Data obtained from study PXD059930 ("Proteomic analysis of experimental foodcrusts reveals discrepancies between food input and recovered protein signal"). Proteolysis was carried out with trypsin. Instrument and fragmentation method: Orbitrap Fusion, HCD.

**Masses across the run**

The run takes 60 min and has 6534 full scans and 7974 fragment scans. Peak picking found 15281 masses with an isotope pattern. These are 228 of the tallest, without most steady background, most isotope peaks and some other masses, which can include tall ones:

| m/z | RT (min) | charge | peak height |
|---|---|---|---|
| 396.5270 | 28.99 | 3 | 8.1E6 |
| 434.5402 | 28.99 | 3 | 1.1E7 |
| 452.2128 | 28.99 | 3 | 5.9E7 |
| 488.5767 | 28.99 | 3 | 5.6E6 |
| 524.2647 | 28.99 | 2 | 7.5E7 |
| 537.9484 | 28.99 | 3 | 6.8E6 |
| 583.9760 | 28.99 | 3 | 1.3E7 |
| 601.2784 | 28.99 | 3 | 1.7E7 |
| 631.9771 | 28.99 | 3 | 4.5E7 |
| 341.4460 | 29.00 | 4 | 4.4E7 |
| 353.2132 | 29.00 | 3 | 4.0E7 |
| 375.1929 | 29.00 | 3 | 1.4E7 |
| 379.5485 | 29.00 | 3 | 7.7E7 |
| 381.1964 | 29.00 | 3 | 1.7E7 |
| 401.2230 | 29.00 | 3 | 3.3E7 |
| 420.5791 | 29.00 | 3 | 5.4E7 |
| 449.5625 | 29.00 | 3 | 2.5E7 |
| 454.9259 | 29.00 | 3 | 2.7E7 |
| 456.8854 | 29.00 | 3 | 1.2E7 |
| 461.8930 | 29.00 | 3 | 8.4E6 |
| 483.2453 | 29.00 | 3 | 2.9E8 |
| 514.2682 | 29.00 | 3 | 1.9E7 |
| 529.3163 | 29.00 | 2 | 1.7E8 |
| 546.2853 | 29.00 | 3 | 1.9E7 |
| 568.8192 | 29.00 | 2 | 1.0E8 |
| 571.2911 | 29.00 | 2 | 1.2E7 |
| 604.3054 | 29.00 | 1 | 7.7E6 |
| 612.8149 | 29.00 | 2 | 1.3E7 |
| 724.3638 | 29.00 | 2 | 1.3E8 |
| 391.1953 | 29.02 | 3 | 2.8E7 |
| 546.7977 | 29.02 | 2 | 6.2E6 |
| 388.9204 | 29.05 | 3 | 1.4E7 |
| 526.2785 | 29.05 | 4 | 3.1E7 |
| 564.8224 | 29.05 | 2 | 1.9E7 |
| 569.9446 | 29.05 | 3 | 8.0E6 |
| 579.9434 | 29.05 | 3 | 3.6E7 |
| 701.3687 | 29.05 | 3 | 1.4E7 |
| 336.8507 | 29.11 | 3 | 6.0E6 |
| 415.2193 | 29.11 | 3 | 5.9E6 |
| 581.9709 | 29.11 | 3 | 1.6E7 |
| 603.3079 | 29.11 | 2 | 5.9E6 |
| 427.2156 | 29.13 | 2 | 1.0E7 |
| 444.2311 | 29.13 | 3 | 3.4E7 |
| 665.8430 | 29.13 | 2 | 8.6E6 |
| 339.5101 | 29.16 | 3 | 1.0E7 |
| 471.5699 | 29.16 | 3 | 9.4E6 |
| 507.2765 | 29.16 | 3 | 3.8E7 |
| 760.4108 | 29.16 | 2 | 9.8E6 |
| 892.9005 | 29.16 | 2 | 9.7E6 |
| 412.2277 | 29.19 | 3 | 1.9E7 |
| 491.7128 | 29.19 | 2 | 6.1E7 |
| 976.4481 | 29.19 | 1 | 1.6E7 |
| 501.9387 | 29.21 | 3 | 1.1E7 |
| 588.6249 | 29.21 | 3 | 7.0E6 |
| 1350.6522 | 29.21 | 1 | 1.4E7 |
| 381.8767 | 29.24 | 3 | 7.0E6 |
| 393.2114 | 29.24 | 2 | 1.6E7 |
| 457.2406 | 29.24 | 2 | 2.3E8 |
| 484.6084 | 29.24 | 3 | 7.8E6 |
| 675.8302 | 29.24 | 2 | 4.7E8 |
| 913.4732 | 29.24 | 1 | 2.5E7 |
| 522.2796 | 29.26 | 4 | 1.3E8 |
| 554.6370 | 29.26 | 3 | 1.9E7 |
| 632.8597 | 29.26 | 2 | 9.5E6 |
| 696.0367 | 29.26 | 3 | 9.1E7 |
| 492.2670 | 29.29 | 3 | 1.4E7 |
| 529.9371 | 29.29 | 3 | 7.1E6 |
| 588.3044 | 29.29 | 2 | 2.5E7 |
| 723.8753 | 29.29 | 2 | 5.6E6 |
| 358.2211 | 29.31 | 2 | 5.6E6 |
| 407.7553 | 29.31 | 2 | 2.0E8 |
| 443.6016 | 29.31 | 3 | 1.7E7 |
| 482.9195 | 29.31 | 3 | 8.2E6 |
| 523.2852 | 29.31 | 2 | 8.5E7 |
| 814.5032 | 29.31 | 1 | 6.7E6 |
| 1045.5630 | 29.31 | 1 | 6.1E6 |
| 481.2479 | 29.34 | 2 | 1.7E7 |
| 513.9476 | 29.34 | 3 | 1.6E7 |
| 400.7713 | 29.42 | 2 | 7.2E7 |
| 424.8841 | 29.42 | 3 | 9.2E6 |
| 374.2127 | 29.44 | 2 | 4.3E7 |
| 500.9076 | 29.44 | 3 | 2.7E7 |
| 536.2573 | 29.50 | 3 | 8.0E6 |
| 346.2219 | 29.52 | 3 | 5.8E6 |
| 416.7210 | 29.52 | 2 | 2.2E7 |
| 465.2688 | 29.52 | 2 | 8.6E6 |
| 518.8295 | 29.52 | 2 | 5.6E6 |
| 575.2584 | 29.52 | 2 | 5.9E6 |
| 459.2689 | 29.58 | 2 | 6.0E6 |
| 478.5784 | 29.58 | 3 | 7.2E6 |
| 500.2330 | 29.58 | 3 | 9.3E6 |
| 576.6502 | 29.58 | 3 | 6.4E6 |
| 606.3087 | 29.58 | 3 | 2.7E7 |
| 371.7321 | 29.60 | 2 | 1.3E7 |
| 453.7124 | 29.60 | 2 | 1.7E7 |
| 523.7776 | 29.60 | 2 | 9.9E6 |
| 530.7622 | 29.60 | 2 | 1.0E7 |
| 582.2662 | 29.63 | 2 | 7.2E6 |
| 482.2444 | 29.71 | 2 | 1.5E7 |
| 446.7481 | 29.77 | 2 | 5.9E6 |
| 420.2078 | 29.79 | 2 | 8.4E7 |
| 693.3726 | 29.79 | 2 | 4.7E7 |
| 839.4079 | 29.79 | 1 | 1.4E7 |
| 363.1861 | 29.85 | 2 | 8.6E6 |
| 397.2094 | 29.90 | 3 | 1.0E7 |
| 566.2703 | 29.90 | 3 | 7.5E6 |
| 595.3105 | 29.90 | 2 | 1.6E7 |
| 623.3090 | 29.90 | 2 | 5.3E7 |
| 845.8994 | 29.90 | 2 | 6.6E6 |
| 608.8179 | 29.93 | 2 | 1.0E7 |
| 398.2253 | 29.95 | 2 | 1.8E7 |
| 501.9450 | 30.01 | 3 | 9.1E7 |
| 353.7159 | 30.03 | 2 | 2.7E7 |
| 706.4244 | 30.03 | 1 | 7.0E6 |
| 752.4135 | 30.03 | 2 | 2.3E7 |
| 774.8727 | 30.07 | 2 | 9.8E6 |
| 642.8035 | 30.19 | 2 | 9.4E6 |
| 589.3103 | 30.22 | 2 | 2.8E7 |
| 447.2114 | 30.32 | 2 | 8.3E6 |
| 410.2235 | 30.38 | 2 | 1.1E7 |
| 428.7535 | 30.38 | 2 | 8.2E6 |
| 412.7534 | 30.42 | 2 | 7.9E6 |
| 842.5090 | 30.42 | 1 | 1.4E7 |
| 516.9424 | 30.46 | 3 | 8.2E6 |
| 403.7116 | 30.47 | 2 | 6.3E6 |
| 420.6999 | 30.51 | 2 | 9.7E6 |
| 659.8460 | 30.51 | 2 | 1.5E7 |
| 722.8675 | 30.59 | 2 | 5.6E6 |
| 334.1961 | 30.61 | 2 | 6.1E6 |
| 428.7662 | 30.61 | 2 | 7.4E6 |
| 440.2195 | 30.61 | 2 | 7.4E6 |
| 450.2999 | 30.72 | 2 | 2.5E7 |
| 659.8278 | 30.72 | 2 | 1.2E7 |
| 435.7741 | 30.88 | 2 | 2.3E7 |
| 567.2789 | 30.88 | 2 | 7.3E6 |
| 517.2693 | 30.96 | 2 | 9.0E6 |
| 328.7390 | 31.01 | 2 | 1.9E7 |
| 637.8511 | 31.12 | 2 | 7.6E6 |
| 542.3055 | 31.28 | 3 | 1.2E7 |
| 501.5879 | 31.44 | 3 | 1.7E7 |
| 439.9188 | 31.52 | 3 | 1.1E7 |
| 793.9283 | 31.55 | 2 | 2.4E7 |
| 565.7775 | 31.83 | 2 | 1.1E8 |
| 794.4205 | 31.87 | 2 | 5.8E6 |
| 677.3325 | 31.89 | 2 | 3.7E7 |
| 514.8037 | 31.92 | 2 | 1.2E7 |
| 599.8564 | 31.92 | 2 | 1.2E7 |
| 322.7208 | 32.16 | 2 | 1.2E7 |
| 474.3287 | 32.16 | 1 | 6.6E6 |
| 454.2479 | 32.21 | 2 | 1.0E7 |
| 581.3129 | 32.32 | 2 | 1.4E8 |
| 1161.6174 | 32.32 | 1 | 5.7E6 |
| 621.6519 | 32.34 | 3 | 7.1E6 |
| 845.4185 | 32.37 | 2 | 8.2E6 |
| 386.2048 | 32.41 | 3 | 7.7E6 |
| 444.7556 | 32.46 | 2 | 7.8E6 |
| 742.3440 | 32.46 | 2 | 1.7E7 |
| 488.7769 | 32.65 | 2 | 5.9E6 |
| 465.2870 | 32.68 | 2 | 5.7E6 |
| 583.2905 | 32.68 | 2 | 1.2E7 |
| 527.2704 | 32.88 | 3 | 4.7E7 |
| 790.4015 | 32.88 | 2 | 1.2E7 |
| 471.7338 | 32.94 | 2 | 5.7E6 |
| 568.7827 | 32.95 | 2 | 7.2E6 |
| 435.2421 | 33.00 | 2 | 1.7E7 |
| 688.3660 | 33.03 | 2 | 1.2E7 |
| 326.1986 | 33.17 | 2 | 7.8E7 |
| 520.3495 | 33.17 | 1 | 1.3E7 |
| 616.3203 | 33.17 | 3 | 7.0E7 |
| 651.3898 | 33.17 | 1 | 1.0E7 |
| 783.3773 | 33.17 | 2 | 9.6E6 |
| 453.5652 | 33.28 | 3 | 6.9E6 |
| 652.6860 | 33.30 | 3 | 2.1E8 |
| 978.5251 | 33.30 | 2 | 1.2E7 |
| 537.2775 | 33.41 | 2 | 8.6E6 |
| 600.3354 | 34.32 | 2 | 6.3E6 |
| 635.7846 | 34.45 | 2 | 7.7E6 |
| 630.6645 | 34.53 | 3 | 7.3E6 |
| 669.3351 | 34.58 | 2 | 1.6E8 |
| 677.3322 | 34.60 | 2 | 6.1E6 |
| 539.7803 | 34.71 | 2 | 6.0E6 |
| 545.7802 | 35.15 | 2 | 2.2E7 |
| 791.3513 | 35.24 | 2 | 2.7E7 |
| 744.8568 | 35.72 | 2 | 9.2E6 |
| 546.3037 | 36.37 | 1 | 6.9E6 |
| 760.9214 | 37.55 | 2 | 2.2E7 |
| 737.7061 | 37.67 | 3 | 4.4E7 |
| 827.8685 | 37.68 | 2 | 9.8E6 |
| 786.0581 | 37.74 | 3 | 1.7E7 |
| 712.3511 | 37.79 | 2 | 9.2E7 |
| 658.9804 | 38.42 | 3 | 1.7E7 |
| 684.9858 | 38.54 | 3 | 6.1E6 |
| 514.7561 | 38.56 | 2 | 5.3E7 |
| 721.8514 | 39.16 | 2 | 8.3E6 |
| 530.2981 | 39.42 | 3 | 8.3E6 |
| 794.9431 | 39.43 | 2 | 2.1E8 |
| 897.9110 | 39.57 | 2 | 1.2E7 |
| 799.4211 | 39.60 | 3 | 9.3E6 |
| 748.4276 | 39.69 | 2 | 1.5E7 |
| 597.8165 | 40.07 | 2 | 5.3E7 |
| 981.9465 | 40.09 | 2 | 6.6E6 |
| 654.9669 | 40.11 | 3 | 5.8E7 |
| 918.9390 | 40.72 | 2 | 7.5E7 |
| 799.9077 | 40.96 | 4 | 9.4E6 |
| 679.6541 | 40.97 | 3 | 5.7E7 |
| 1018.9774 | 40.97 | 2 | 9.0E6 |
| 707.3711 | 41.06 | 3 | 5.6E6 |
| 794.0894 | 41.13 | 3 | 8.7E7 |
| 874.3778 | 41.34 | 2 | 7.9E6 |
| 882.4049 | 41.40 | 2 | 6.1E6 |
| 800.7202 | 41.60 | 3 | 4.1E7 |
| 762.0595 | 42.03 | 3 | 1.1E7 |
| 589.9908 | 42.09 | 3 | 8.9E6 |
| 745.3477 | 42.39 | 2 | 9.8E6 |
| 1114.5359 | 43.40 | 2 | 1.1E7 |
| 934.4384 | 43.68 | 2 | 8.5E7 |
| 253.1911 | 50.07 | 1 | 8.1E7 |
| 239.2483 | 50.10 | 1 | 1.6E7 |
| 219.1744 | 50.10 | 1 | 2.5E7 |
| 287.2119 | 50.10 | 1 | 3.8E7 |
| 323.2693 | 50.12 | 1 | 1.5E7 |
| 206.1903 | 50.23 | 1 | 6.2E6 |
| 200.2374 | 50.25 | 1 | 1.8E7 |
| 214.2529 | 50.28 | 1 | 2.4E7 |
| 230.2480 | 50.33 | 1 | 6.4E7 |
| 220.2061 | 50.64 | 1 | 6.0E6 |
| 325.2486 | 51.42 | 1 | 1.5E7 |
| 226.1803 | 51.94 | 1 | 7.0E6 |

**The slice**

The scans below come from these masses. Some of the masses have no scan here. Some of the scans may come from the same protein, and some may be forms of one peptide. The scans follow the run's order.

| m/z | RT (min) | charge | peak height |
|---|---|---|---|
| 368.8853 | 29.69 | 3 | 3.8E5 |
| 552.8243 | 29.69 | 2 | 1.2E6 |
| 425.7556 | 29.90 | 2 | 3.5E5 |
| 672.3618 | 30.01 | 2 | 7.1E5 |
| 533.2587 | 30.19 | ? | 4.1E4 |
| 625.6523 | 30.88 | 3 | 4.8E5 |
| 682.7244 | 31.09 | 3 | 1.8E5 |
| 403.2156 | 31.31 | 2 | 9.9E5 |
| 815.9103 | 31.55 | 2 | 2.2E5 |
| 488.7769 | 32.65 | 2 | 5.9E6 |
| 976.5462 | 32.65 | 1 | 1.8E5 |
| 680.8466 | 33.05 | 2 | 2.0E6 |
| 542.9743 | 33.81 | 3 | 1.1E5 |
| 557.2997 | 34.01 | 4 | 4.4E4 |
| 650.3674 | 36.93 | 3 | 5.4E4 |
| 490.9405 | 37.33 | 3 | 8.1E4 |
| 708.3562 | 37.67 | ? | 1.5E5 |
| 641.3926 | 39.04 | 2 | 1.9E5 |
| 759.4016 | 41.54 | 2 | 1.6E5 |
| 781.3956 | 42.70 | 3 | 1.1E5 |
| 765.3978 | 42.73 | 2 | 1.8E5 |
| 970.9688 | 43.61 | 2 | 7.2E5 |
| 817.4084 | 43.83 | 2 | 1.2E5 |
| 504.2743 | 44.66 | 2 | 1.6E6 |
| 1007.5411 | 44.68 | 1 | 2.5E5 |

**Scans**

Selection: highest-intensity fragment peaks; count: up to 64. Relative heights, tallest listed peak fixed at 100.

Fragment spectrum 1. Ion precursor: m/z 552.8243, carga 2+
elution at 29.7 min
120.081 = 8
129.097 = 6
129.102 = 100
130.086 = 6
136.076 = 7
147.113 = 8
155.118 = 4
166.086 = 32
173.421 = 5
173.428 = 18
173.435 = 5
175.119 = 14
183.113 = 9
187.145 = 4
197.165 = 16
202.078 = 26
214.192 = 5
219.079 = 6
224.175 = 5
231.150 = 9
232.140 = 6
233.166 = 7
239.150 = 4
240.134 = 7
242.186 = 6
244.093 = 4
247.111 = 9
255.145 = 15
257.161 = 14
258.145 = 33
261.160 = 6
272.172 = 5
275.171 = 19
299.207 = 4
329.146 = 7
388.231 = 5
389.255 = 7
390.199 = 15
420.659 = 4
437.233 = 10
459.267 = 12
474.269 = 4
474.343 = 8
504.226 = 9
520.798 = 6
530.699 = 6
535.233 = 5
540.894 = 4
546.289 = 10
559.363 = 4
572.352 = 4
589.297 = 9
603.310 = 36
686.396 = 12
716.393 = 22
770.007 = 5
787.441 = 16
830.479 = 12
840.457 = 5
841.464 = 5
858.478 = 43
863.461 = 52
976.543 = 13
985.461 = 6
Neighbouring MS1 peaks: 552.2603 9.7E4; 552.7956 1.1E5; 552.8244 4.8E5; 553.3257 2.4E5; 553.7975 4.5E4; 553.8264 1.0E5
Best candidate: KIFLGGVDQK, near certain, 99%
From: ADP/ATP translocase (slc25a4, B5DGZ1, Salmo salar)
Ion assignments:
120.081 = 8 immonium F
129.097 = 6 ?
129.102 = 100 y1-H2O
130.086 = 6 y1-NH3
136.076 = 7 ?
147.113 = 8 y1
155.118 = 4 ?
166.086 = 32 ?
173.421 = 5 ?
173.428 = 18 ?
173.435 = 5 ?
175.119 = 14 ?
183.113 = 9 ?
187.145 = 4 ?
197.165 = 16 ?
202.078 = 26 ?
214.192 = 5 a2
219.079 = 6 ?
224.175 = 5 b2-H2O
231.150 = 9 ?
232.140 = 6 ?
233.166 = 7 ?
239.150 = 4 ?
240.134 = 7 ?
242.186 = 6 b2
244.093 = 4 ?
247.111 = 9 ?
255.145 = 15 ?
257.161 = 14 y2-H2O
258.145 = 33 y2-NH3
261.160 = 6 ?
272.172 = 5 ?
275.171 = 19 y2
299.207 = 4 ?
329.146 = 7 int GGVD
388.231 = 5 ?
389.255 = 7 b3
390.199 = 15 y3
420.659 = 4 ?
437.233 = 10 ?
459.267 = 12 ?
474.269 = 4 ?
474.343 = 8 ?
504.226 = 9 ?
520.798 = 6 ?
530.699 = 6 ?
535.233 = 5 ?
540.894 = 4 ?
546.289 = 10 y5
559.363 = 4 b5
572.352 = 4 ?
589.297 = 9 ?
603.310 = 36 y6
686.396 = 12 ?
716.393 = 22 y7
770.007 = 5 ?
787.441 = 16 ?
830.479 = 12 b8
840.457 = 5 ?
841.464 = 5 ?
858.478 = 43 ?
863.461 = 52 y8
976.543 = 13 y9
985.461 = 6 ?

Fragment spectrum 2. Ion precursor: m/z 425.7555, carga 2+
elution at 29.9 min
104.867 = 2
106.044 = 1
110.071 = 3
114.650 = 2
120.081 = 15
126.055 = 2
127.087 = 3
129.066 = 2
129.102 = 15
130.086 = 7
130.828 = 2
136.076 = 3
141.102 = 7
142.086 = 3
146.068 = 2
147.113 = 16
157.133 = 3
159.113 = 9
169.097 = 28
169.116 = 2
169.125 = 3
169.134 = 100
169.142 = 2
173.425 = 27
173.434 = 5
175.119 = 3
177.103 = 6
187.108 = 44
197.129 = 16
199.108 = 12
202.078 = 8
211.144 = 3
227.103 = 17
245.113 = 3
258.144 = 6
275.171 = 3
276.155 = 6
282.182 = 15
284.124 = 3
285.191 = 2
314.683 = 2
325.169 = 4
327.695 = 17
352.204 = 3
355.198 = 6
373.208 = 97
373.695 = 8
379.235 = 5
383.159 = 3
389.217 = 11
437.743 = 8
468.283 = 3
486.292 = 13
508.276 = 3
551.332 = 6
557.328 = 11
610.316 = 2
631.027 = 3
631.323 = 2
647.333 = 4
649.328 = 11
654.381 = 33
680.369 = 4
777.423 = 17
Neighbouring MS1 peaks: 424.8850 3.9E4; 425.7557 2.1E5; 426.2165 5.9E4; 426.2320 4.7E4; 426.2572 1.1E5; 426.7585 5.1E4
Best candidate: PVPALPEK, near certain, 99%
From: ATP synthase subunit b (LOC106566373, A0A1S3LGZ3, Salmo salar)
Ion assignments:
104.867 = 2 ?
106.044 = 1 ?
110.071 = 3 ?
114.650 = 2 ?
120.081 = 15 ?
126.055 = 2 ?
127.087 = 3 ?
129.066 = 2 ?
129.102 = 15 y1-H2O
130.086 = 7 y1-NH3
130.828 = 2 ?
136.076 = 3 ?
141.102 = 7 int PA-CO
142.086 = 3 ?
146.068 = 2 ?
147.113 = 16 y1
157.133 = 3 ?
159.113 = 9 ?
169.097 = 28 int PA
169.116 = 2 ?
169.125 = 3 ?
169.134 = 100 a2
169.142 = 2 ?
173.425 = 27 ?
173.434 = 5 ?
175.119 = 3 ?
177.103 = 6 ?
187.108 = 44 ?
197.129 = 16 b2
199.108 = 12 int PE-CO
202.078 = 8 ?
211.144 = 3 int LP
227.103 = 17 int PE
245.113 = 3 ?
258.144 = 6 y2-H2O
275.171 = 3 ?
276.155 = 6 y2
282.182 = 15 int PAL
284.124 = 3 ?
285.191 = 2 ?
314.683 = 2 ?
325.169 = 4 ?
327.695 = 17 y6++
352.204 = 3 ?
355.198 = 6 y3-H2O
373.208 = 97 y3
373.695 = 8 ?
379.235 = 5 int PALP
383.159 = 3 ?
389.217 = 11 ?
437.743 = 8 ?
468.283 = 3 y4-H2O
486.292 = 13 y4
508.276 = 3 int PALPE
551.332 = 6 ?
557.328 = 11 y5
610.316 = 2 ?
631.027 = 3 ?
631.323 = 2 ?
647.333 = 4 ?
649.328 = 11 ?
654.381 = 33 y6
680.369 = 4 ?
777.423 = 17 ?

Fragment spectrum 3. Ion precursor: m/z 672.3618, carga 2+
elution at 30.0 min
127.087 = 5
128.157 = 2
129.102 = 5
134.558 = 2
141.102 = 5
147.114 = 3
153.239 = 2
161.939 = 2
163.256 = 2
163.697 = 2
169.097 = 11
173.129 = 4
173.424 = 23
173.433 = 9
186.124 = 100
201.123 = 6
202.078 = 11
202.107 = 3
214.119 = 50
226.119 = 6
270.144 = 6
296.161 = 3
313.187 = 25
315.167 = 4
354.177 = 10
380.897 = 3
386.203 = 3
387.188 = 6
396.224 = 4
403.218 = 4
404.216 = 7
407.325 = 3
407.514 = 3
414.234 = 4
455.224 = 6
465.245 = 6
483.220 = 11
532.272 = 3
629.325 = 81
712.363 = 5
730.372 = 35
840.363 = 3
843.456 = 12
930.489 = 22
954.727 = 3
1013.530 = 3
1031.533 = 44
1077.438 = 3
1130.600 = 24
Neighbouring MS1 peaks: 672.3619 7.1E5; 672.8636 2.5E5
Best candidate: NVVTSITPQQEK, near certain, 99%
From: ATP synthase subunit b (LOC106566373, A0A1S3LGZ3, Salmo salar)
Ion assignments:
127.087 = 5 ?
128.157 = 2 ?
129.102 = 5 y1-H2O
134.558 = 2 ?
141.102 = 5 ?
147.114 = 3 y1
153.239 = 2 ?
161.939 = 2 ?
163.256 = 2 ?
163.697 = 2 ?
169.097 = 11 ?
173.129 = 4 int VT-CO
173.424 = 23 ?
173.433 = 9 ?
186.124 = 100 a2
201.123 = 6 int VT
202.078 = 11 ?
202.107 = 3 ?
214.119 = 50 b2
226.119 = 6 int PQ
270.144 = 6 ?
296.161 = 3 b3-NH3
313.187 = 25 b3
315.167 = 4 ?
354.177 = 10 int PQQ
380.897 = 3 ?
386.203 = 3 y3-H2O
387.188 = 6 y3-NH3
396.224 = 4 b4-H2O
403.218 = 4 int TSIT
404.216 = 7 y3
407.325 = 3 ?
407.514 = 3 ?
414.234 = 4 b4
455.224 = 6 int TPQQ
465.245 = 6 ?
483.220 = 11 int PQQE
532.272 = 3 y4
629.325 = 81 y5
712.363 = 5 y6-H2O
730.372 = 35 y6
840.363 = 3 ?
843.456 = 12 y7
930.489 = 22 y8
954.727 = 3 ?
1013.530 = 3 y9-H2O
1031.533 = 44 y9
1077.438 = 3 ?
1130.600 = 24 y10

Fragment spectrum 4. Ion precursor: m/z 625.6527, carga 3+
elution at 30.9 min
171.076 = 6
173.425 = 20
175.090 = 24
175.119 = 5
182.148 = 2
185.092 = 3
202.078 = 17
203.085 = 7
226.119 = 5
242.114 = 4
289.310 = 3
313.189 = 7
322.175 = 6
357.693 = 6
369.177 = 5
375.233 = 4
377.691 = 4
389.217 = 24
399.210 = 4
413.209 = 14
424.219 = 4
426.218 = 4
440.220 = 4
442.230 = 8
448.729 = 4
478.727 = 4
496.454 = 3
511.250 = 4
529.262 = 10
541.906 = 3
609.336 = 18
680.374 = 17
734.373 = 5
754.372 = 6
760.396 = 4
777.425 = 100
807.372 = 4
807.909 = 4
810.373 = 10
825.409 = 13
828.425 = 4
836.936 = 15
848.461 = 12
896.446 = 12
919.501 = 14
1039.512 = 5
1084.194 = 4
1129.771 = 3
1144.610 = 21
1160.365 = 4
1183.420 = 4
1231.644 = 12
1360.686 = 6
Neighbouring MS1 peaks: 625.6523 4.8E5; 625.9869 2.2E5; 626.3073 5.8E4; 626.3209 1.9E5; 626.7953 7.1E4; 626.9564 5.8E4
Best candidate: AMPSKESPQAAPASFSLR, near certain, 99%
From: Transmembrane protein 109-like (LOC106611889, A0A1S3SUJ1, Salmo salar)
Ion assignments:
171.076 = 6 ?
173.425 = 20 ?
175.090 = 24 a2
175.119 = 5 y1
182.148 = 2 ?
185.092 = 3 int PS
202.078 = 17 ?
203.085 = 7 b2
226.119 = 5 int PQ
242.114 = 4 ?
289.310 = 3 ?
313.189 = 7 int PSK
322.175 = 6 ?
357.693 = 6 ?
369.177 = 5 ?
375.233 = 4 y3
377.691 = 4 ?
389.217 = 24 y7++
399.210 = 4 ?
413.209 = 14 ?
424.219 = 4 ?
426.218 = 4 ?
440.220 = 4 ?
442.230 = 8 int PSKE
448.729 = 4 ?
478.727 = 4 b9++
496.454 = 3 ?
511.250 = 4 ?
529.262 = 10 int PSKES
541.906 = 3 ?
609.336 = 18 y5
680.374 = 17 y6
734.373 = 5 ?
754.372 = 6 ?
760.396 = 4 y7-NH3
777.425 = 100 y7
807.372 = 4 ?
807.909 = 4 ?
810.373 = 10 ?
825.409 = 13 ?
828.425 = 4 y16-NH3++
836.936 = 15 y16++
848.461 = 12 y8
896.446 = 12 ?
919.501 = 14 y9
1039.512 = 5 ?
1084.194 = 4 ?
1129.771 = 3 ?
1144.610 = 21 y11
1160.365 = 4 ?
1183.420 = 4 ?
1231.644 = 12 y12
1360.686 = 6 y13

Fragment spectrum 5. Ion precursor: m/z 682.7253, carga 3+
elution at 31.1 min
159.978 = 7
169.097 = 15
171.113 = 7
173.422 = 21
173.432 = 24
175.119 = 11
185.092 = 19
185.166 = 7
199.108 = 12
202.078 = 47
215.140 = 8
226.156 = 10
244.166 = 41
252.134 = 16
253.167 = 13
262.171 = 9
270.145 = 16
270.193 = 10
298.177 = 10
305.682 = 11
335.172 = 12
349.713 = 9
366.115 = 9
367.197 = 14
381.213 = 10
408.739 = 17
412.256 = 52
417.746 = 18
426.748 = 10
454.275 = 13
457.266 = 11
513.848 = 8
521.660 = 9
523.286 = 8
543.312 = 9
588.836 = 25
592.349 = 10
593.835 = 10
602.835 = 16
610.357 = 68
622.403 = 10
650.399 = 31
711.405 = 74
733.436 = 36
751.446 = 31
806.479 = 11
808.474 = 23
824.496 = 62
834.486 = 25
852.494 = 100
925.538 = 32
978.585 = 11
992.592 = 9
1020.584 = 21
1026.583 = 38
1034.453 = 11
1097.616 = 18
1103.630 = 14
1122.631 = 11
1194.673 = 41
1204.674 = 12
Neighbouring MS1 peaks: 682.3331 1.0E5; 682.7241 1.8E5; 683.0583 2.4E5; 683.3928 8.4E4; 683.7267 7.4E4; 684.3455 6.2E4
Best candidate: LRPSPVTTPATTLTPTPAPK, near certain, 99%
From: Reticulon (LOC106567819, A0A1S3LR49, Salmo salar)
Ion assignments:
159.978 = 7 ?
169.097 = 15 int PA
171.113 = 7 int TP-CO
173.422 = 21 ?
173.432 = 24 ?
175.119 = 11 b3-H2O++
185.092 = 19 int PS
185.166 = 7 ?
199.108 = 12 int TP
202.078 = 47 ?
215.140 = 8 int TL
226.156 = 10 y2-H2O
244.166 = 41 y2
252.134 = 16 int TPA-H2O
253.167 = 13 b2-NH3
262.171 = 9 ?
270.145 = 16 int TPA
270.193 = 10 b2
298.177 = 10 y3-NH3
305.682 = 11 y6++
335.172 = 12 ?
349.713 = 9 ?
366.115 = 9 ?
367.197 = 14 int PTPA
381.213 = 10 int PSPV
408.739 = 17 ?
412.256 = 52 y4
417.746 = 18 b8-H2O++
426.748 = 10 b8++
454.275 = 13 b4
457.266 = 11 ?
513.848 = 8 ?
521.660 = 9 ?
523.286 = 8 ?
543.312 = 9 ?
588.836 = 25 y12-H2O++
592.349 = 10 y6-H2O
593.835 = 10 ?
602.835 = 16 b12-H2O++
610.357 = 68 y6
622.403 = 10 a6
650.399 = 31 b6
711.405 = 74 y7
733.436 = 36 b7-H2O
751.446 = 31 b7
806.479 = 11 y8-H2O
808.474 = 23 ?
824.496 = 62 y8
834.486 = 25 b8-H2O
852.494 = 100 b8
925.538 = 32 y9
978.585 = 11 ?
992.592 = 9 a10
1020.584 = 21 b10
1026.583 = 38 y10
1034.453 = 11 ?
1097.616 = 18 y11
1103.630 = 14 b11-H2O
1122.631 = 11 ?
1194.673 = 41 y12
1204.674 = 12 b12-H2O

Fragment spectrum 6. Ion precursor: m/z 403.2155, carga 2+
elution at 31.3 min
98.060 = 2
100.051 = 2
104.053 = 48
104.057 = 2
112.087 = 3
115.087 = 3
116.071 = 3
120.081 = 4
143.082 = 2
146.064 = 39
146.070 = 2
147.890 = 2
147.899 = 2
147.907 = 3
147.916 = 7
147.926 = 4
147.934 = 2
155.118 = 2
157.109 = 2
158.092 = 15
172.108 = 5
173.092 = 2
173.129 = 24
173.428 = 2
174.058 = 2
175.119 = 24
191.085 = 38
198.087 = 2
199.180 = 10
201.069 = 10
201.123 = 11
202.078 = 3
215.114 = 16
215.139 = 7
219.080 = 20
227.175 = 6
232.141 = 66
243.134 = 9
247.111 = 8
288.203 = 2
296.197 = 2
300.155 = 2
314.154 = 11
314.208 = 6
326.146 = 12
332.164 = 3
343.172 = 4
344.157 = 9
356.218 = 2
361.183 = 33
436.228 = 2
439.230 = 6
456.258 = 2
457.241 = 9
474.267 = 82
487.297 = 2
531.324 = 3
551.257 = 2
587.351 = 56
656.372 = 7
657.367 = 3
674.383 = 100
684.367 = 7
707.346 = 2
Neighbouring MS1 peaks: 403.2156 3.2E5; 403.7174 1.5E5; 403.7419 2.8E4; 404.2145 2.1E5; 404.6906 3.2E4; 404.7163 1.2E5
Best candidate: MSILEGR, near certain, 99%
From: Transmembrane protein 109-like (LOC106611889, A0A1S3SUJ1, Salmo salar)
Ion assignments:
98.060 = 2 ?
100.051 = 2 ?
104.053 = 48 immonium M
104.057 = 2 ?
112.087 = 3 immonium R-NH3
115.087 = 3 ?
116.071 = 3 ?
120.081 = 4 ?
143.082 = 2 ?
146.064 = 39 ?
146.070 = 2 ?
147.890 = 2 ?
147.899 = 2 ?
147.907 = 3 ?
147.916 = 7 ?
147.926 = 4 ?
147.934 = 2 ?
155.118 = 2 ?
157.109 = 2 y1-H2O
158.092 = 15 y1-NH3
172.108 = 5 ?
173.092 = 2 ?
173.129 = 24 int SI-CO
173.428 = 2 ?
174.058 = 2 ?
175.119 = 24 y1
191.085 = 38 a2
198.087 = 2 ?
199.180 = 10 int IL-CO
201.069 = 10 b2-H2O
201.123 = 11 int SI
202.078 = 3 ?
215.114 = 16 y2-NH3
215.139 = 7 int LE-CO
219.080 = 20 b2
227.175 = 6 int IL
232.141 = 66 y2
243.134 = 9 int LE
247.111 = 8 ?
288.203 = 2 ?
296.197 = 2 int SIL-H2O
300.155 = 2 int LEG
314.154 = 11 b3-H2O
314.208 = 6 int SIL
326.146 = 12 ?
332.164 = 3 b3
343.172 = 4 y3-H2O
344.157 = 9 y3-NH3
356.218 = 2 int ILE
361.183 = 33 y3
436.228 = 2 ?
439.230 = 6 ?
456.258 = 2 y4-H2O
457.241 = 9 y4-NH3
474.267 = 82 y4
487.297 = 2 ?
531.324 = 3 ?
551.257 = 2 ?
587.351 = 56 y5
656.372 = 7 y6-H2O
657.367 = 3 ?
674.383 = 100 y6
684.367 = 7 ?
707.346 = 2 ?

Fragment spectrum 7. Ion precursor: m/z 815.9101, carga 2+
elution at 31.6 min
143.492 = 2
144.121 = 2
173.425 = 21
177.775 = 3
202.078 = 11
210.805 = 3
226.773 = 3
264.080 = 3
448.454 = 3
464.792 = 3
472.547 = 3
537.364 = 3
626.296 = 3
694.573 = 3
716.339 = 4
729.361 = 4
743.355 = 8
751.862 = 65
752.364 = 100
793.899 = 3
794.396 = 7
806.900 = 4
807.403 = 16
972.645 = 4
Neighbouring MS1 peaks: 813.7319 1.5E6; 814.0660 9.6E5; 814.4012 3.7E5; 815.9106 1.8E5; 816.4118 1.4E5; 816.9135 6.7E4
Best candidate: no confident match

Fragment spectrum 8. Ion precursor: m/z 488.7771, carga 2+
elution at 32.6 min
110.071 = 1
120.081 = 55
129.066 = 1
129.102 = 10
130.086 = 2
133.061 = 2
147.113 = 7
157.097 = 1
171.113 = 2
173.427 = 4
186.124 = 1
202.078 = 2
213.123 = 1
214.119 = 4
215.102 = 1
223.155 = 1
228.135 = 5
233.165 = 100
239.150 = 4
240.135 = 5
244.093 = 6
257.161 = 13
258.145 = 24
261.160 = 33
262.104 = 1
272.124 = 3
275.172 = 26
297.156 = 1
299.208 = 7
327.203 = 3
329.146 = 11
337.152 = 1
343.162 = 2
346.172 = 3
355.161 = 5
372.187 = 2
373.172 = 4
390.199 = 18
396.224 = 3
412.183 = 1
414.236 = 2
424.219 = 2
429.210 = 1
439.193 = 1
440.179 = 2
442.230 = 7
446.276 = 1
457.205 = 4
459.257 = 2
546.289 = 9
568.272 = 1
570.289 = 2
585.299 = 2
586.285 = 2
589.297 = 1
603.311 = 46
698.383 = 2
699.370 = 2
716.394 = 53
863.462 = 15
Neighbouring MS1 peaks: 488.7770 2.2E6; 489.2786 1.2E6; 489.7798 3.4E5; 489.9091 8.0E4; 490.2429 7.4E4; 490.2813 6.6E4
Against scan 1, this peptide measures about 128.09 Da lighter. Recurring here: scan 1's y1, y2, y3, y5, y6, y7 and y8. Moved by the same mass: scan 1's b3 to 261.16 (b2 here).
Best candidate: IFLGGVDQK, near certain, 99%
From: ADP/ATP translocase (slc25a4, B5DGZ1, Salmo salar)
Ion assignments:
110.071 = 1 ?
120.081 = 55 immonium F
129.066 = 1 ?
129.102 = 10 y1-H2O
130.086 = 2 y1-NH3
133.061 = 2 ?
147.113 = 7 y1
157.097 = 1 int GV
171.113 = 2 int LG
173.427 = 4 ?
186.124 = 1 ?
202.078 = 2 ?
213.123 = 1 ?
214.119 = 4 int GGV
215.102 = 1 int VD
223.155 = 1 ?
228.135 = 5 int LGG
233.165 = 100 a2
239.150 = 4 ?
240.135 = 5 ?
244.093 = 6 int DQ
257.161 = 13 y2-H2O
258.145 = 24 y2-NH3
261.160 = 33 b2
262.104 = 1 ?
272.124 = 3 int GVD
275.172 = 26 y2
297.156 = 1 ?
299.208 = 7 ?
327.203 = 3 int LGGV
329.146 = 11 int GGVD
337.152 = 1 ?
343.162 = 2 int VDQ
346.172 = 3 ?
355.161 = 5 ?
372.187 = 2 y3-H2O
373.172 = 4 y3-NH3
390.199 = 18 y3
396.224 = 3 ?
412.183 = 1 ?
414.236 = 2 ?
424.219 = 2 ?
429.210 = 1 ?
439.193 = 1 ?
440.179 = 2 ?
442.230 = 7 ?
446.276 = 1 ?
457.205 = 4 ?
459.257 = 2 ?
546.289 = 9 y5
568.272 = 1 ?
570.289 = 2 ?
585.299 = 2 y6-H2O
586.285 = 2 y6-NH3
589.297 = 1 ?
603.311 = 46 y6
698.383 = 2 y7-H2O
699.370 = 2 y7-NH3
716.394 = 53 y7
863.462 = 15 y8

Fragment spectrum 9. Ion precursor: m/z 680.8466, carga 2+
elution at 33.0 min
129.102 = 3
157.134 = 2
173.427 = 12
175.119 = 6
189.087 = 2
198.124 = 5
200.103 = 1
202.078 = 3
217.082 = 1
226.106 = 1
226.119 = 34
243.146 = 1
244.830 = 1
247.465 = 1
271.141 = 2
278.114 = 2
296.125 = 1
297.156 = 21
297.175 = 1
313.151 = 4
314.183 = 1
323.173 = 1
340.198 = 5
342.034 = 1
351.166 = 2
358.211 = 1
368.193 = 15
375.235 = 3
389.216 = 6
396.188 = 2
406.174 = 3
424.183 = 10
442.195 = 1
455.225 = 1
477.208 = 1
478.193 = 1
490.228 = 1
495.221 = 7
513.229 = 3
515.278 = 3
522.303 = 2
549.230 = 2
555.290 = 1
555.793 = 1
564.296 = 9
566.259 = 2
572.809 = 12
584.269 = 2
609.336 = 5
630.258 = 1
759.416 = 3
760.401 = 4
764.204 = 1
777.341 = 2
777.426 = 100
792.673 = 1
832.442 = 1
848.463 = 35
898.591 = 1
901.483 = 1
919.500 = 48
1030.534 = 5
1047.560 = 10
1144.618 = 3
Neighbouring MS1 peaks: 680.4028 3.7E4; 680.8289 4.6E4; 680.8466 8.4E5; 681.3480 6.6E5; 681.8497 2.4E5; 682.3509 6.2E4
Compared with scan 4, the neutral mass is about 514.26 Da lighter. The peaks in common include scan 4's y1, y3, y5, y7, y7++, y8, y9 and y11.
Best candidate: ESPQAAPASFSLR, near certain, 99%
From: Transmembrane protein 109-like (LOC106611889, A0A1S3SUJ1, Salmo salar)
Ion assignments:
129.102 = 3 ?
157.134 = 2 ?
173.427 = 12 ?
175.119 = 6 y1
189.087 = 2 a2
198.124 = 5 int PQ-CO
200.103 = 1 int QA
202.078 = 3 ?
217.082 = 1 b2
226.106 = 1 ?
226.119 = 34 int PQ
243.146 = 1 ?
244.830 = 1 ?
247.465 = 1 ?
271.141 = 2 int QAA
278.114 = 2 ?
296.125 = 1 b3-H2O
297.156 = 21 int PQA
297.175 = 1 ?
313.151 = 4 int SPQ
314.183 = 1 ?
323.173 = 1 ?
340.198 = 5 ?
342.034 = 1 ?
351.166 = 2 ?
358.211 = 1 y3-NH3
368.193 = 15 int PQAA
375.235 = 3 y3
389.216 = 6 y7++
396.188 = 2 ?
406.174 = 3 ?
424.183 = 10 b4-H2O
442.195 = 1 b4
455.225 = 1 ?
477.208 = 1 ?
478.193 = 1 ?
490.228 = 1 int PASFS
495.221 = 7 b5-H2O
513.229 = 3 b5
515.278 = 3 y10-H2O++
522.303 = 2 y4
549.230 = 2 ?
555.290 = 1 ?
555.793 = 1 ?
564.296 = 9 y11-NH3++
566.259 = 2 b6-H2O
572.809 = 12 y11++
584.269 = 2 b6
609.336 = 5 y5
630.258 = 1 ?
759.416 = 3 y7-H2O
760.401 = 4 y7-NH3
764.204 = 1 ?
777.341 = 2 ?
777.426 = 100 y7
792.673 = 1 ?
832.442 = 1 ?
848.463 = 35 y8
898.591 = 1 ?
901.483 = 1 y9-H2O
919.500 = 48 y9
1030.534 = 5 y10-NH3
1047.560 = 10 y10
1144.618 = 3 y11

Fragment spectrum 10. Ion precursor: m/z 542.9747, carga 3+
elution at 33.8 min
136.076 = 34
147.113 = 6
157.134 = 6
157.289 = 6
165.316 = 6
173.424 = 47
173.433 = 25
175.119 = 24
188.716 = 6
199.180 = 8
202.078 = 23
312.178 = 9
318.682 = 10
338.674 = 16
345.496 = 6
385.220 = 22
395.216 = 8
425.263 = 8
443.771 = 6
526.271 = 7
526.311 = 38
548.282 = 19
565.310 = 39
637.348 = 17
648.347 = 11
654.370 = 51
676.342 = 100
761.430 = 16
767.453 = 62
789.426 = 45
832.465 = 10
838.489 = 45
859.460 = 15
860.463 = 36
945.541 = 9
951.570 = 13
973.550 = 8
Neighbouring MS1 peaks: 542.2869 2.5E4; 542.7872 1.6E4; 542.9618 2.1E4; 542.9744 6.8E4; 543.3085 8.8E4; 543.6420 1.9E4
Best candidate: RLDYQIALQTLHR, near certain, 99%
From: ATP synthase subunit b (LOC106566373, A0A1S3LGZ3, Salmo salar)
Ion assignments:
136.076 = 34 immonium Y
147.113 = 6 ?
157.134 = 6 ?
157.289 = 6 ?
165.316 = 6 ?
173.424 = 47 ?
173.433 = 25 ?
175.119 = 24 y1
188.716 = 6 ?
199.180 = 8 ?
202.078 = 23 ?
312.178 = 9 y2
318.682 = 10 y5-H2O++
338.674 = 16 b5++
345.496 = 6 ?
385.220 = 22 b3
395.216 = 8 b6++
425.263 = 8 y3
443.771 = 6 ?
526.271 = 7 ?
526.311 = 38 y4
548.282 = 19 b4
565.310 = 39 ?
637.348 = 17 y5-NH3
648.347 = 11 a5
654.370 = 51 y5
676.342 = 100 b5
761.430 = 16 a6
767.453 = 62 y6
789.426 = 45 b6
832.465 = 10 a7
838.489 = 45 y7
859.460 = 15 ?
860.463 = 36 b7
945.541 = 9 ?
951.570 = 13 y8
973.550 = 8 b8

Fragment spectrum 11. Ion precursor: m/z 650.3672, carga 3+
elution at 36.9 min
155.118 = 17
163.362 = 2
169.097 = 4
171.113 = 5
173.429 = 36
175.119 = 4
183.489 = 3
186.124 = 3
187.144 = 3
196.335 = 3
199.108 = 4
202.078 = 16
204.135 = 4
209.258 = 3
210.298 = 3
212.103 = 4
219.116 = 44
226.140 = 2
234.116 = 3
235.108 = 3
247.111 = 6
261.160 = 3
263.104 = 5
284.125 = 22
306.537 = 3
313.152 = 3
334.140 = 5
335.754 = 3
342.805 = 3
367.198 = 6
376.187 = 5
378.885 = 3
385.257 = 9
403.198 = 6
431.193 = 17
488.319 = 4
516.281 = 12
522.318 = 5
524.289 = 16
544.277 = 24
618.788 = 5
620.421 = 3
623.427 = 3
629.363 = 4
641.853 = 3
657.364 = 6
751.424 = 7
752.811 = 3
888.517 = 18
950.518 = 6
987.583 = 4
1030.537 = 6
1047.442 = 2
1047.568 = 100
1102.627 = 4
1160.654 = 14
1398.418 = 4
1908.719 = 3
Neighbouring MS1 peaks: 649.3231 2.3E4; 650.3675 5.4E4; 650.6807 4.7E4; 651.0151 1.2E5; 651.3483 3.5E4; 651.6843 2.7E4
Best candidate: none found
Several fragments fit a peptide of similar m/z: M[Oxidation]VPADFLIPAQTQHPIR/3 at m/z 650.68, with y1 175.12, b2 247.11, y3 385.26, y4 522.32, y6 751.42, y8 950.52, y9 1047.57, y10 1160.65

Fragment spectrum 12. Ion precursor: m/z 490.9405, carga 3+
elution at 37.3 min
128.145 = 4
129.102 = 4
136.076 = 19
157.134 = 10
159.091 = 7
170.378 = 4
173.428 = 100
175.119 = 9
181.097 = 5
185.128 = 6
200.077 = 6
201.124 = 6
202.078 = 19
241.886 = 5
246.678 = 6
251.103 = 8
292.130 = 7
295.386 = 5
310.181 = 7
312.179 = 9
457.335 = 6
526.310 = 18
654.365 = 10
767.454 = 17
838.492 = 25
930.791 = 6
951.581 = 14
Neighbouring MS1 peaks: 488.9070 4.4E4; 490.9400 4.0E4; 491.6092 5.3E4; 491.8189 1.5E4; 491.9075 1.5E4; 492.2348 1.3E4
Relative to scan 10, this peptide measures about 156.10 Da lighter. Recurring here: that scan's y1, y2, y4, y5, y6, y7 and y8.
Best candidate: LDYQIALQTLHR, near certain, 99%
From: ATP synthase subunit b (LOC106566373, A0A1S3LGZ3, Salmo salar)
Ion assignments:
128.145 = 4 ?
129.102 = 4 ?
136.076 = 19 immonium Y
157.134 = 10 ?
159.091 = 7 ?
170.378 = 4 ?
173.428 = 100 ?
175.119 = 9 y1
181.097 = 5 ?
185.128 = 6 ?
200.077 = 6 ?
201.124 = 6 a2
202.078 = 19 ?
241.886 = 5 ?
246.678 = 6 ?
251.103 = 8 ?
292.130 = 7 ?
295.386 = 5 ?
310.181 = 7 ?
312.179 = 9 y2
457.335 = 6 ?
526.310 = 18 y4
654.365 = 10 y5
767.454 = 17 y6
838.492 = 25 y7
930.791 = 6 ?
951.581 = 14 y8

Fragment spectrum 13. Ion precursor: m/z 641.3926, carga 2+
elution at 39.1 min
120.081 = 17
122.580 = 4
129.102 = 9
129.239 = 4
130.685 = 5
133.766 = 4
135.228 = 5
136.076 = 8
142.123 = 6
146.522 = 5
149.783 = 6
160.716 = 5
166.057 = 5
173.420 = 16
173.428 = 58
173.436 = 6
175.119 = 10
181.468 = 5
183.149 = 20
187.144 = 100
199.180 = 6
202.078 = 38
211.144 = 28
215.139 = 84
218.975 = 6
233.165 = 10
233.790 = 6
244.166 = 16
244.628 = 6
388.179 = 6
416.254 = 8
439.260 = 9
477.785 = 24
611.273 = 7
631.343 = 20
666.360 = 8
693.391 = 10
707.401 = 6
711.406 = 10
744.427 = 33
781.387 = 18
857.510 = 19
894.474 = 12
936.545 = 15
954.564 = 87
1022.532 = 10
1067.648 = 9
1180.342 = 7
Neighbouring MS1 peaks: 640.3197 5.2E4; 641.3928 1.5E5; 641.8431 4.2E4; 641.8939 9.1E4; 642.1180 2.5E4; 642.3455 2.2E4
Best candidate: TIIPLISQATPK, near certain, 99%
From: Malate dehydrogenase (B5DGS4, Salmo salar)
Ion assignments:
120.081 = 17 ?
122.580 = 4 ?
129.102 = 9 y1-H2O
129.239 = 4 ?
130.685 = 5 ?
133.766 = 4 ?
135.228 = 5 ?
136.076 = 8 ?
142.123 = 6 ?
146.522 = 5 ?
149.783 = 6 ?
160.716 = 5 ?
166.057 = 5 ?
173.420 = 16 ?
173.428 = 58 ?
173.436 = 6 ?
175.119 = 10 ?
181.468 = 5 ?
183.149 = 20 int IP-CO
187.144 = 100 a2
199.180 = 6 ?
202.078 = 38 ?
211.144 = 28 int IP
215.139 = 84 b2
218.975 = 6 ?
233.165 = 10 ?
233.790 = 6 ?
244.166 = 16 y2
244.628 = 6 ?
388.179 = 6 ?
416.254 = 8 y4
439.260 = 9 ?
477.785 = 24 y9++
611.273 = 7 ?
631.343 = 20 y6
666.360 = 8 ?
693.391 = 10 ?
707.401 = 6 ?
711.406 = 10 ?
744.427 = 33 y7
781.387 = 18 ?
857.510 = 19 y8
894.474 = 12 ?
936.545 = 15 y9-H2O
954.564 = 87 y9
1022.532 = 10 ?
1067.648 = 9 y10
1180.342 = 7 ?

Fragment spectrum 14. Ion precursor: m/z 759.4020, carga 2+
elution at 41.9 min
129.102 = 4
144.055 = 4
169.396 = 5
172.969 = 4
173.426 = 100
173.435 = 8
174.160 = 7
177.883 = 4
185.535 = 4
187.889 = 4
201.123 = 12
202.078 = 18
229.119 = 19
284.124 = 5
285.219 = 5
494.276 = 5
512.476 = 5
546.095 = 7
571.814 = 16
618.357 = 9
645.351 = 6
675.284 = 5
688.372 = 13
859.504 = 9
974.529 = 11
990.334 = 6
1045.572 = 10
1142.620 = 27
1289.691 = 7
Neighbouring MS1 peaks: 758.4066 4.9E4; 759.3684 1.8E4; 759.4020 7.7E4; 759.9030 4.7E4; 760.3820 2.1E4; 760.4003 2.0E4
Best candidate: VEFPADQLSALTAR, very likely, 90%
From: Malate dehydrogenase (B5DGS4, Salmo salar)
Ion assignments:
129.102 = 4 ?
144.055 = 4 ?
169.396 = 5 ?
172.969 = 4 ?
173.426 = 100 ?
173.435 = 8 ?
174.160 = 7 ?
177.883 = 4 ?
185.535 = 4 ?
187.889 = 4 ?
201.123 = 12 a2
202.078 = 18 ?
229.119 = 19 b2
284.124 = 5 int PAD
285.219 = 5 ?
494.276 = 5 ?
512.476 = 5 ?
546.095 = 7 ?
571.814 = 16 y11++
618.357 = 9 y6
645.351 = 6 y12++
675.284 = 5 ?
688.372 = 13 ?
859.504 = 9 y8
974.529 = 11 y9
990.334 = 6 ?
1045.572 = 10 y10
1142.620 = 27 y11
1289.691 = 7 y12

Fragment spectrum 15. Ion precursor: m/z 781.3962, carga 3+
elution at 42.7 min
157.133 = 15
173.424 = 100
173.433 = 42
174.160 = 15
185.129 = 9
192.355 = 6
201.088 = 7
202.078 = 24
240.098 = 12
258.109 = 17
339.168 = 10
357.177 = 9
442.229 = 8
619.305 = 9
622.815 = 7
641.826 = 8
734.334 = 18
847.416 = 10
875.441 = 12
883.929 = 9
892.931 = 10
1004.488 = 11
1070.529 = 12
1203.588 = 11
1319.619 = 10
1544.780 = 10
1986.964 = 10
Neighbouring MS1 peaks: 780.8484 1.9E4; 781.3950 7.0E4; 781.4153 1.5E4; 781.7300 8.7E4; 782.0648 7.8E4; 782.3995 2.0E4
Best candidate: IAEQVQELLDNELLDNKKDD, very likely, 90%
From: C21orf51 (CU051, B9ENI0, Salmo salar)
Ion assignments:
157.133 = 15 a2
173.424 = 100 ?
173.433 = 42 ?
174.160 = 15 ?
185.129 = 9 b2
192.355 = 6 ?
201.088 = 7 ?
202.078 = 24 ?
240.098 = 12 ?
258.109 = 17 ?
339.168 = 10 int EQV-H2O
357.177 = 9 int EQV
442.229 = 8 b4
619.305 = 9 y5
622.815 = 7 ?
641.826 = 8 ?
734.334 = 18 y6
847.416 = 10 y7
875.441 = 12 ?
883.929 = 9 ?
892.931 = 10 y15-NH3++
1004.488 = 11 ?
1070.529 = 12 y18-H2O++
1203.588 = 11 y10
1319.619 = 10 ?
1544.780 = 10 y13
1986.964 = 10 ?

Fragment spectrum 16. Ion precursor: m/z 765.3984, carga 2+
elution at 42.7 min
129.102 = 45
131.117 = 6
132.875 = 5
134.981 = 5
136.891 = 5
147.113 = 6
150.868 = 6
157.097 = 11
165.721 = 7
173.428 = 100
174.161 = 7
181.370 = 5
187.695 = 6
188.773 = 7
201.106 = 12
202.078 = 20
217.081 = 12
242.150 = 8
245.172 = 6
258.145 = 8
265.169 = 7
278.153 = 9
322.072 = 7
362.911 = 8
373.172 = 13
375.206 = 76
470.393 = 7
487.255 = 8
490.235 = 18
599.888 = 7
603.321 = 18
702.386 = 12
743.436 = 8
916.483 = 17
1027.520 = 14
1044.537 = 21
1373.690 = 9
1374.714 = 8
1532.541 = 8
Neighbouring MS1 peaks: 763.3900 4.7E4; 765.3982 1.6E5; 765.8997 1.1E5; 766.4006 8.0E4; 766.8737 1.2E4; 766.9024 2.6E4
Best candidate: GVTDIQDVVLDPMK, near certain, 99%
From: Titin (si:ch211-266g18.10, A0ABM3CEA7, Salmo salar)
Ion assignments:
129.102 = 45 a2
131.117 = 6 ?
132.875 = 5 ?
134.981 = 5 ?
136.891 = 5 ?
147.113 = 6 y1
150.868 = 6 ?
157.097 = 11 b2
165.721 = 7 ?
173.428 = 100 ?
174.161 = 7 ?
181.370 = 5 ?
187.695 = 6 ?
188.773 = 7 ?
201.106 = 12 ?
202.078 = 20 ?
217.081 = 12 int TD
242.150 = 8 int IQ
245.172 = 6 ?
258.145 = 8 b3
265.169 = 7 ?
278.153 = 9 y2
322.072 = 7 ?
362.911 = 8 ?
373.172 = 13 b4
375.206 = 76 y3
470.393 = 7 ?
487.255 = 8 ?
490.235 = 18 y4
599.888 = 7 ?
603.321 = 18 y5
702.386 = 12 y6
743.436 = 8 ?
916.483 = 17 y8
1027.520 = 14 y9-NH3
1044.537 = 21 y9
1373.690 = 9 y12
1374.714 = 8 ?
1532.541 = 8 ?

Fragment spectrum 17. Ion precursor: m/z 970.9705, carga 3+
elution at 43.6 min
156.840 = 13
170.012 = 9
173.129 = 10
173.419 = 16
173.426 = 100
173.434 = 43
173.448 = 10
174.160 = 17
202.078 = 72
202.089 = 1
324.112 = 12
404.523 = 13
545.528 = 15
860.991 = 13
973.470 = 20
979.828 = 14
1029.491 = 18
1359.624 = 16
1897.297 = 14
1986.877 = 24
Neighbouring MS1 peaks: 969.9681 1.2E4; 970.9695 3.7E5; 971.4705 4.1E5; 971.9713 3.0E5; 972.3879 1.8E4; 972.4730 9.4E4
Best candidate: no confident match

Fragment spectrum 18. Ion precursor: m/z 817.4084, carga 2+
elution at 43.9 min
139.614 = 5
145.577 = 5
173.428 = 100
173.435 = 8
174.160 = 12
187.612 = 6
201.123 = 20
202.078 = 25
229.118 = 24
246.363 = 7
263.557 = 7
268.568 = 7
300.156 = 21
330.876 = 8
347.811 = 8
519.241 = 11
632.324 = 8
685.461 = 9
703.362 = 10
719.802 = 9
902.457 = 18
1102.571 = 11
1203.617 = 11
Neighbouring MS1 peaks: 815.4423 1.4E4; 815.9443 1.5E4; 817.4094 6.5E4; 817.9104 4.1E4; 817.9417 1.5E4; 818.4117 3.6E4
Best candidate: DLAMTSLAQAIQDEK, near certain, 99%
From: ATP synthase subunit b (LOC106566373, A0A1S3LGZ3, Salmo salar)
Ion assignments:
139.614 = 5 ?
145.577 = 5 ?
173.428 = 100 ?
173.435 = 8 ?
174.160 = 12 ?
187.612 = 6 ?
201.123 = 20 a2
202.078 = 25 ?
229.118 = 24 b2
246.363 = 7 ?
263.557 = 7 ?
268.568 = 7 ?
300.156 = 21 b3
330.876 = 8 ?
347.811 = 8 ?
519.241 = 11 y4
632.324 = 8 y5
685.461 = 9 ?
703.362 = 10 y6
719.802 = 9 ?
902.457 = 18 y8
1102.571 = 11 y10
1203.617 = 11 y11

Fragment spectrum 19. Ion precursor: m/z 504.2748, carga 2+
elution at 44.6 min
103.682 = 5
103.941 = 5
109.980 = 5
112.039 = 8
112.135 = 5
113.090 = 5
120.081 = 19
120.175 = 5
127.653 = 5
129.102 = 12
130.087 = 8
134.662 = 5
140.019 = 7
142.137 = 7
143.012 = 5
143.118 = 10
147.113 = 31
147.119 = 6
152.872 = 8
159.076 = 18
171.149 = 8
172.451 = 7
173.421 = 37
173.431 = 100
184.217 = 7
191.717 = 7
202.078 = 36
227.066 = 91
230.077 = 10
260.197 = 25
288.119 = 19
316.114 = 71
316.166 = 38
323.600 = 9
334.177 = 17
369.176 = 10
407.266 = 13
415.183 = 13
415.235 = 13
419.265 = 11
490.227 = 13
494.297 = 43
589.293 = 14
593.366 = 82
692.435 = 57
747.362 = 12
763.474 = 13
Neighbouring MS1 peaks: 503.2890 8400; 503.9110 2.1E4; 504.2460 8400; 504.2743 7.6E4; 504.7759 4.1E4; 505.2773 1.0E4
Best candidate: [Acetyl]-SDAVVSFIK, near certain, 99%
From: ADP/ATP translocase (slc25a4, B5DGZ1, Salmo salar)
Ion assignments:
103.682 = 5 ?
103.941 = 5 ?
109.980 = 5 ?
112.039 = 8 ?
112.135 = 5 ?
113.090 = 5 ?
120.081 = 19 immonium F
120.175 = 5 ?
127.653 = 5 ?
129.102 = 12 y1-H2O
130.087 = 8 y1-NH3
134.662 = 5 ?
140.019 = 7 ?
142.137 = 7 ?
143.012 = 5 ?
143.118 = 10 ?
147.113 = 31 y1
147.119 = 6 ?
152.872 = 8 ?
159.076 = 18 ?
171.149 = 8 ?
172.451 = 7 ?
173.421 = 37 ?
173.431 = 100 ?
184.217 = 7 ?
191.717 = 7 ?
202.078 = 36 ?
227.066 = 91 b2-H2O
230.077 = 10 ?
260.197 = 25 y2
288.119 = 19 a3
316.114 = 71 b3
316.166 = 38 int VSF-H2O
323.600 = 9 ?
334.177 = 17 int VSF
369.176 = 10 ?
407.266 = 13 y3
415.183 = 13 b4
415.235 = 13 ?
419.265 = 11 ?
490.227 = 13 ?
494.297 = 43 y4
589.293 = 14 ?
593.366 = 82 y5
692.435 = 57 y6
747.362 = 12 ?
763.474 = 13 y7

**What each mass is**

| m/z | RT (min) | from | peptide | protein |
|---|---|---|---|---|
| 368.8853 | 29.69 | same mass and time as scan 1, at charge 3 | KIFLGGVDQK | slc25a4 |
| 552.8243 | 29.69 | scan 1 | KIFLGGVDQK | slc25a4 |
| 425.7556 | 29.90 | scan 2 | PVPALPEK | ATP synthase subunit b (A0A1S3LGZ3) |
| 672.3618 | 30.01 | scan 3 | NVVTSITPQQEK | ATP synthase subunit b (A0A1S3LGZ3) |
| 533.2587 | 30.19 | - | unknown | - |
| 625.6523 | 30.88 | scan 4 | AMPSKESPQAAPASFSLR | Transmembrane protein 109-like (A0A1S3SUJ1) |
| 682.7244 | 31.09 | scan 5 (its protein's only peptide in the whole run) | LRPSPVTTPATTLTPTPAPK | Reticulon (A0A1S3LR49) (rests on one peptide) |
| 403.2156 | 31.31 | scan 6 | MSILEGR | Transmembrane protein 109-like (A0A1S3SUJ1) |
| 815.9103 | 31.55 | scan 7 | unknown | - |
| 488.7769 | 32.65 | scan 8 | IFLGGVDQK | slc25a4 |
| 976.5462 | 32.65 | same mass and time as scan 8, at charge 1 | IFLGGVDQK | slc25a4 |
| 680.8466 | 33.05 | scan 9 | ESPQAAPASFSLR | Transmembrane protein 109-like (A0A1S3SUJ1) |
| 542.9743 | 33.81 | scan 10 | RLDYQIALQTLHR | ATP synthase subunit b (A0A1S3LGZ3) |
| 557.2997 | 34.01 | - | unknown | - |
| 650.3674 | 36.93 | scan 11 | unknown | - |
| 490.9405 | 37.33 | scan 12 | LDYQIALQTLHR | ATP synthase subunit b (A0A1S3LGZ3) |
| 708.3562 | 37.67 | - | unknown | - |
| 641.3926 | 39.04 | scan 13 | TIIPLISQATPK | Malate dehydrogenase (B5DGS4) |
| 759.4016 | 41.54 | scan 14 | VEFPADQLSALTAR | Malate dehydrogenase (B5DGS4) |
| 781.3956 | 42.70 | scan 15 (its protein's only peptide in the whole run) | IAEQVQELLDNELLDNKKDD | CU051 (rests on one peptide) |
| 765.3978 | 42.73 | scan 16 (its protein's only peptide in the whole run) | GVTDIQDVVLDPMK | si:ch211-266g18.10 (rests on one peptide) |
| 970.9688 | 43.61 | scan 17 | unknown | - |
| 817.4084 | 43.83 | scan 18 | DLAMTSLAQAIQDEK | ATP synthase subunit b (A0A1S3LGZ3) |
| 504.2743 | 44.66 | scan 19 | [Acetyl]-SDAVVSFIK | slc25a4 |
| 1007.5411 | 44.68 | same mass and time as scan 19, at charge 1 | [Acetyl]-SDAVVSFIK | slc25a4 |

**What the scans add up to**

- Scans 1, 8 and 19: 3 peptides of ADP/ATP translocase (slc25a4, B5DGZ1, Salmo salar). These scans cover residues 2-10 and 97-106 of its 298 residues.
- Scans 2, 3, 10, 12 and 18: 5 peptides of ATP synthase subunit b (LOC106566373, A0A1S3LGZ3, Salmo salar). These scans cover residues 71-78, 168-182, 224-236 and 250-261 of its 284 residues.
- Scans 4, 6 and 9: 3 peptides of Transmembrane protein 109-like (LOC106611889, A0A1S3SUJ1, Salmo salar). These scans cover residues 32-49 and 213-219 of its 230 residues.
- Scans 13 and 14: 2 peptides of Malate dehydrogenase (B5DGS4, Salmo salar). These scans cover residues 204-229 of its 338 residues.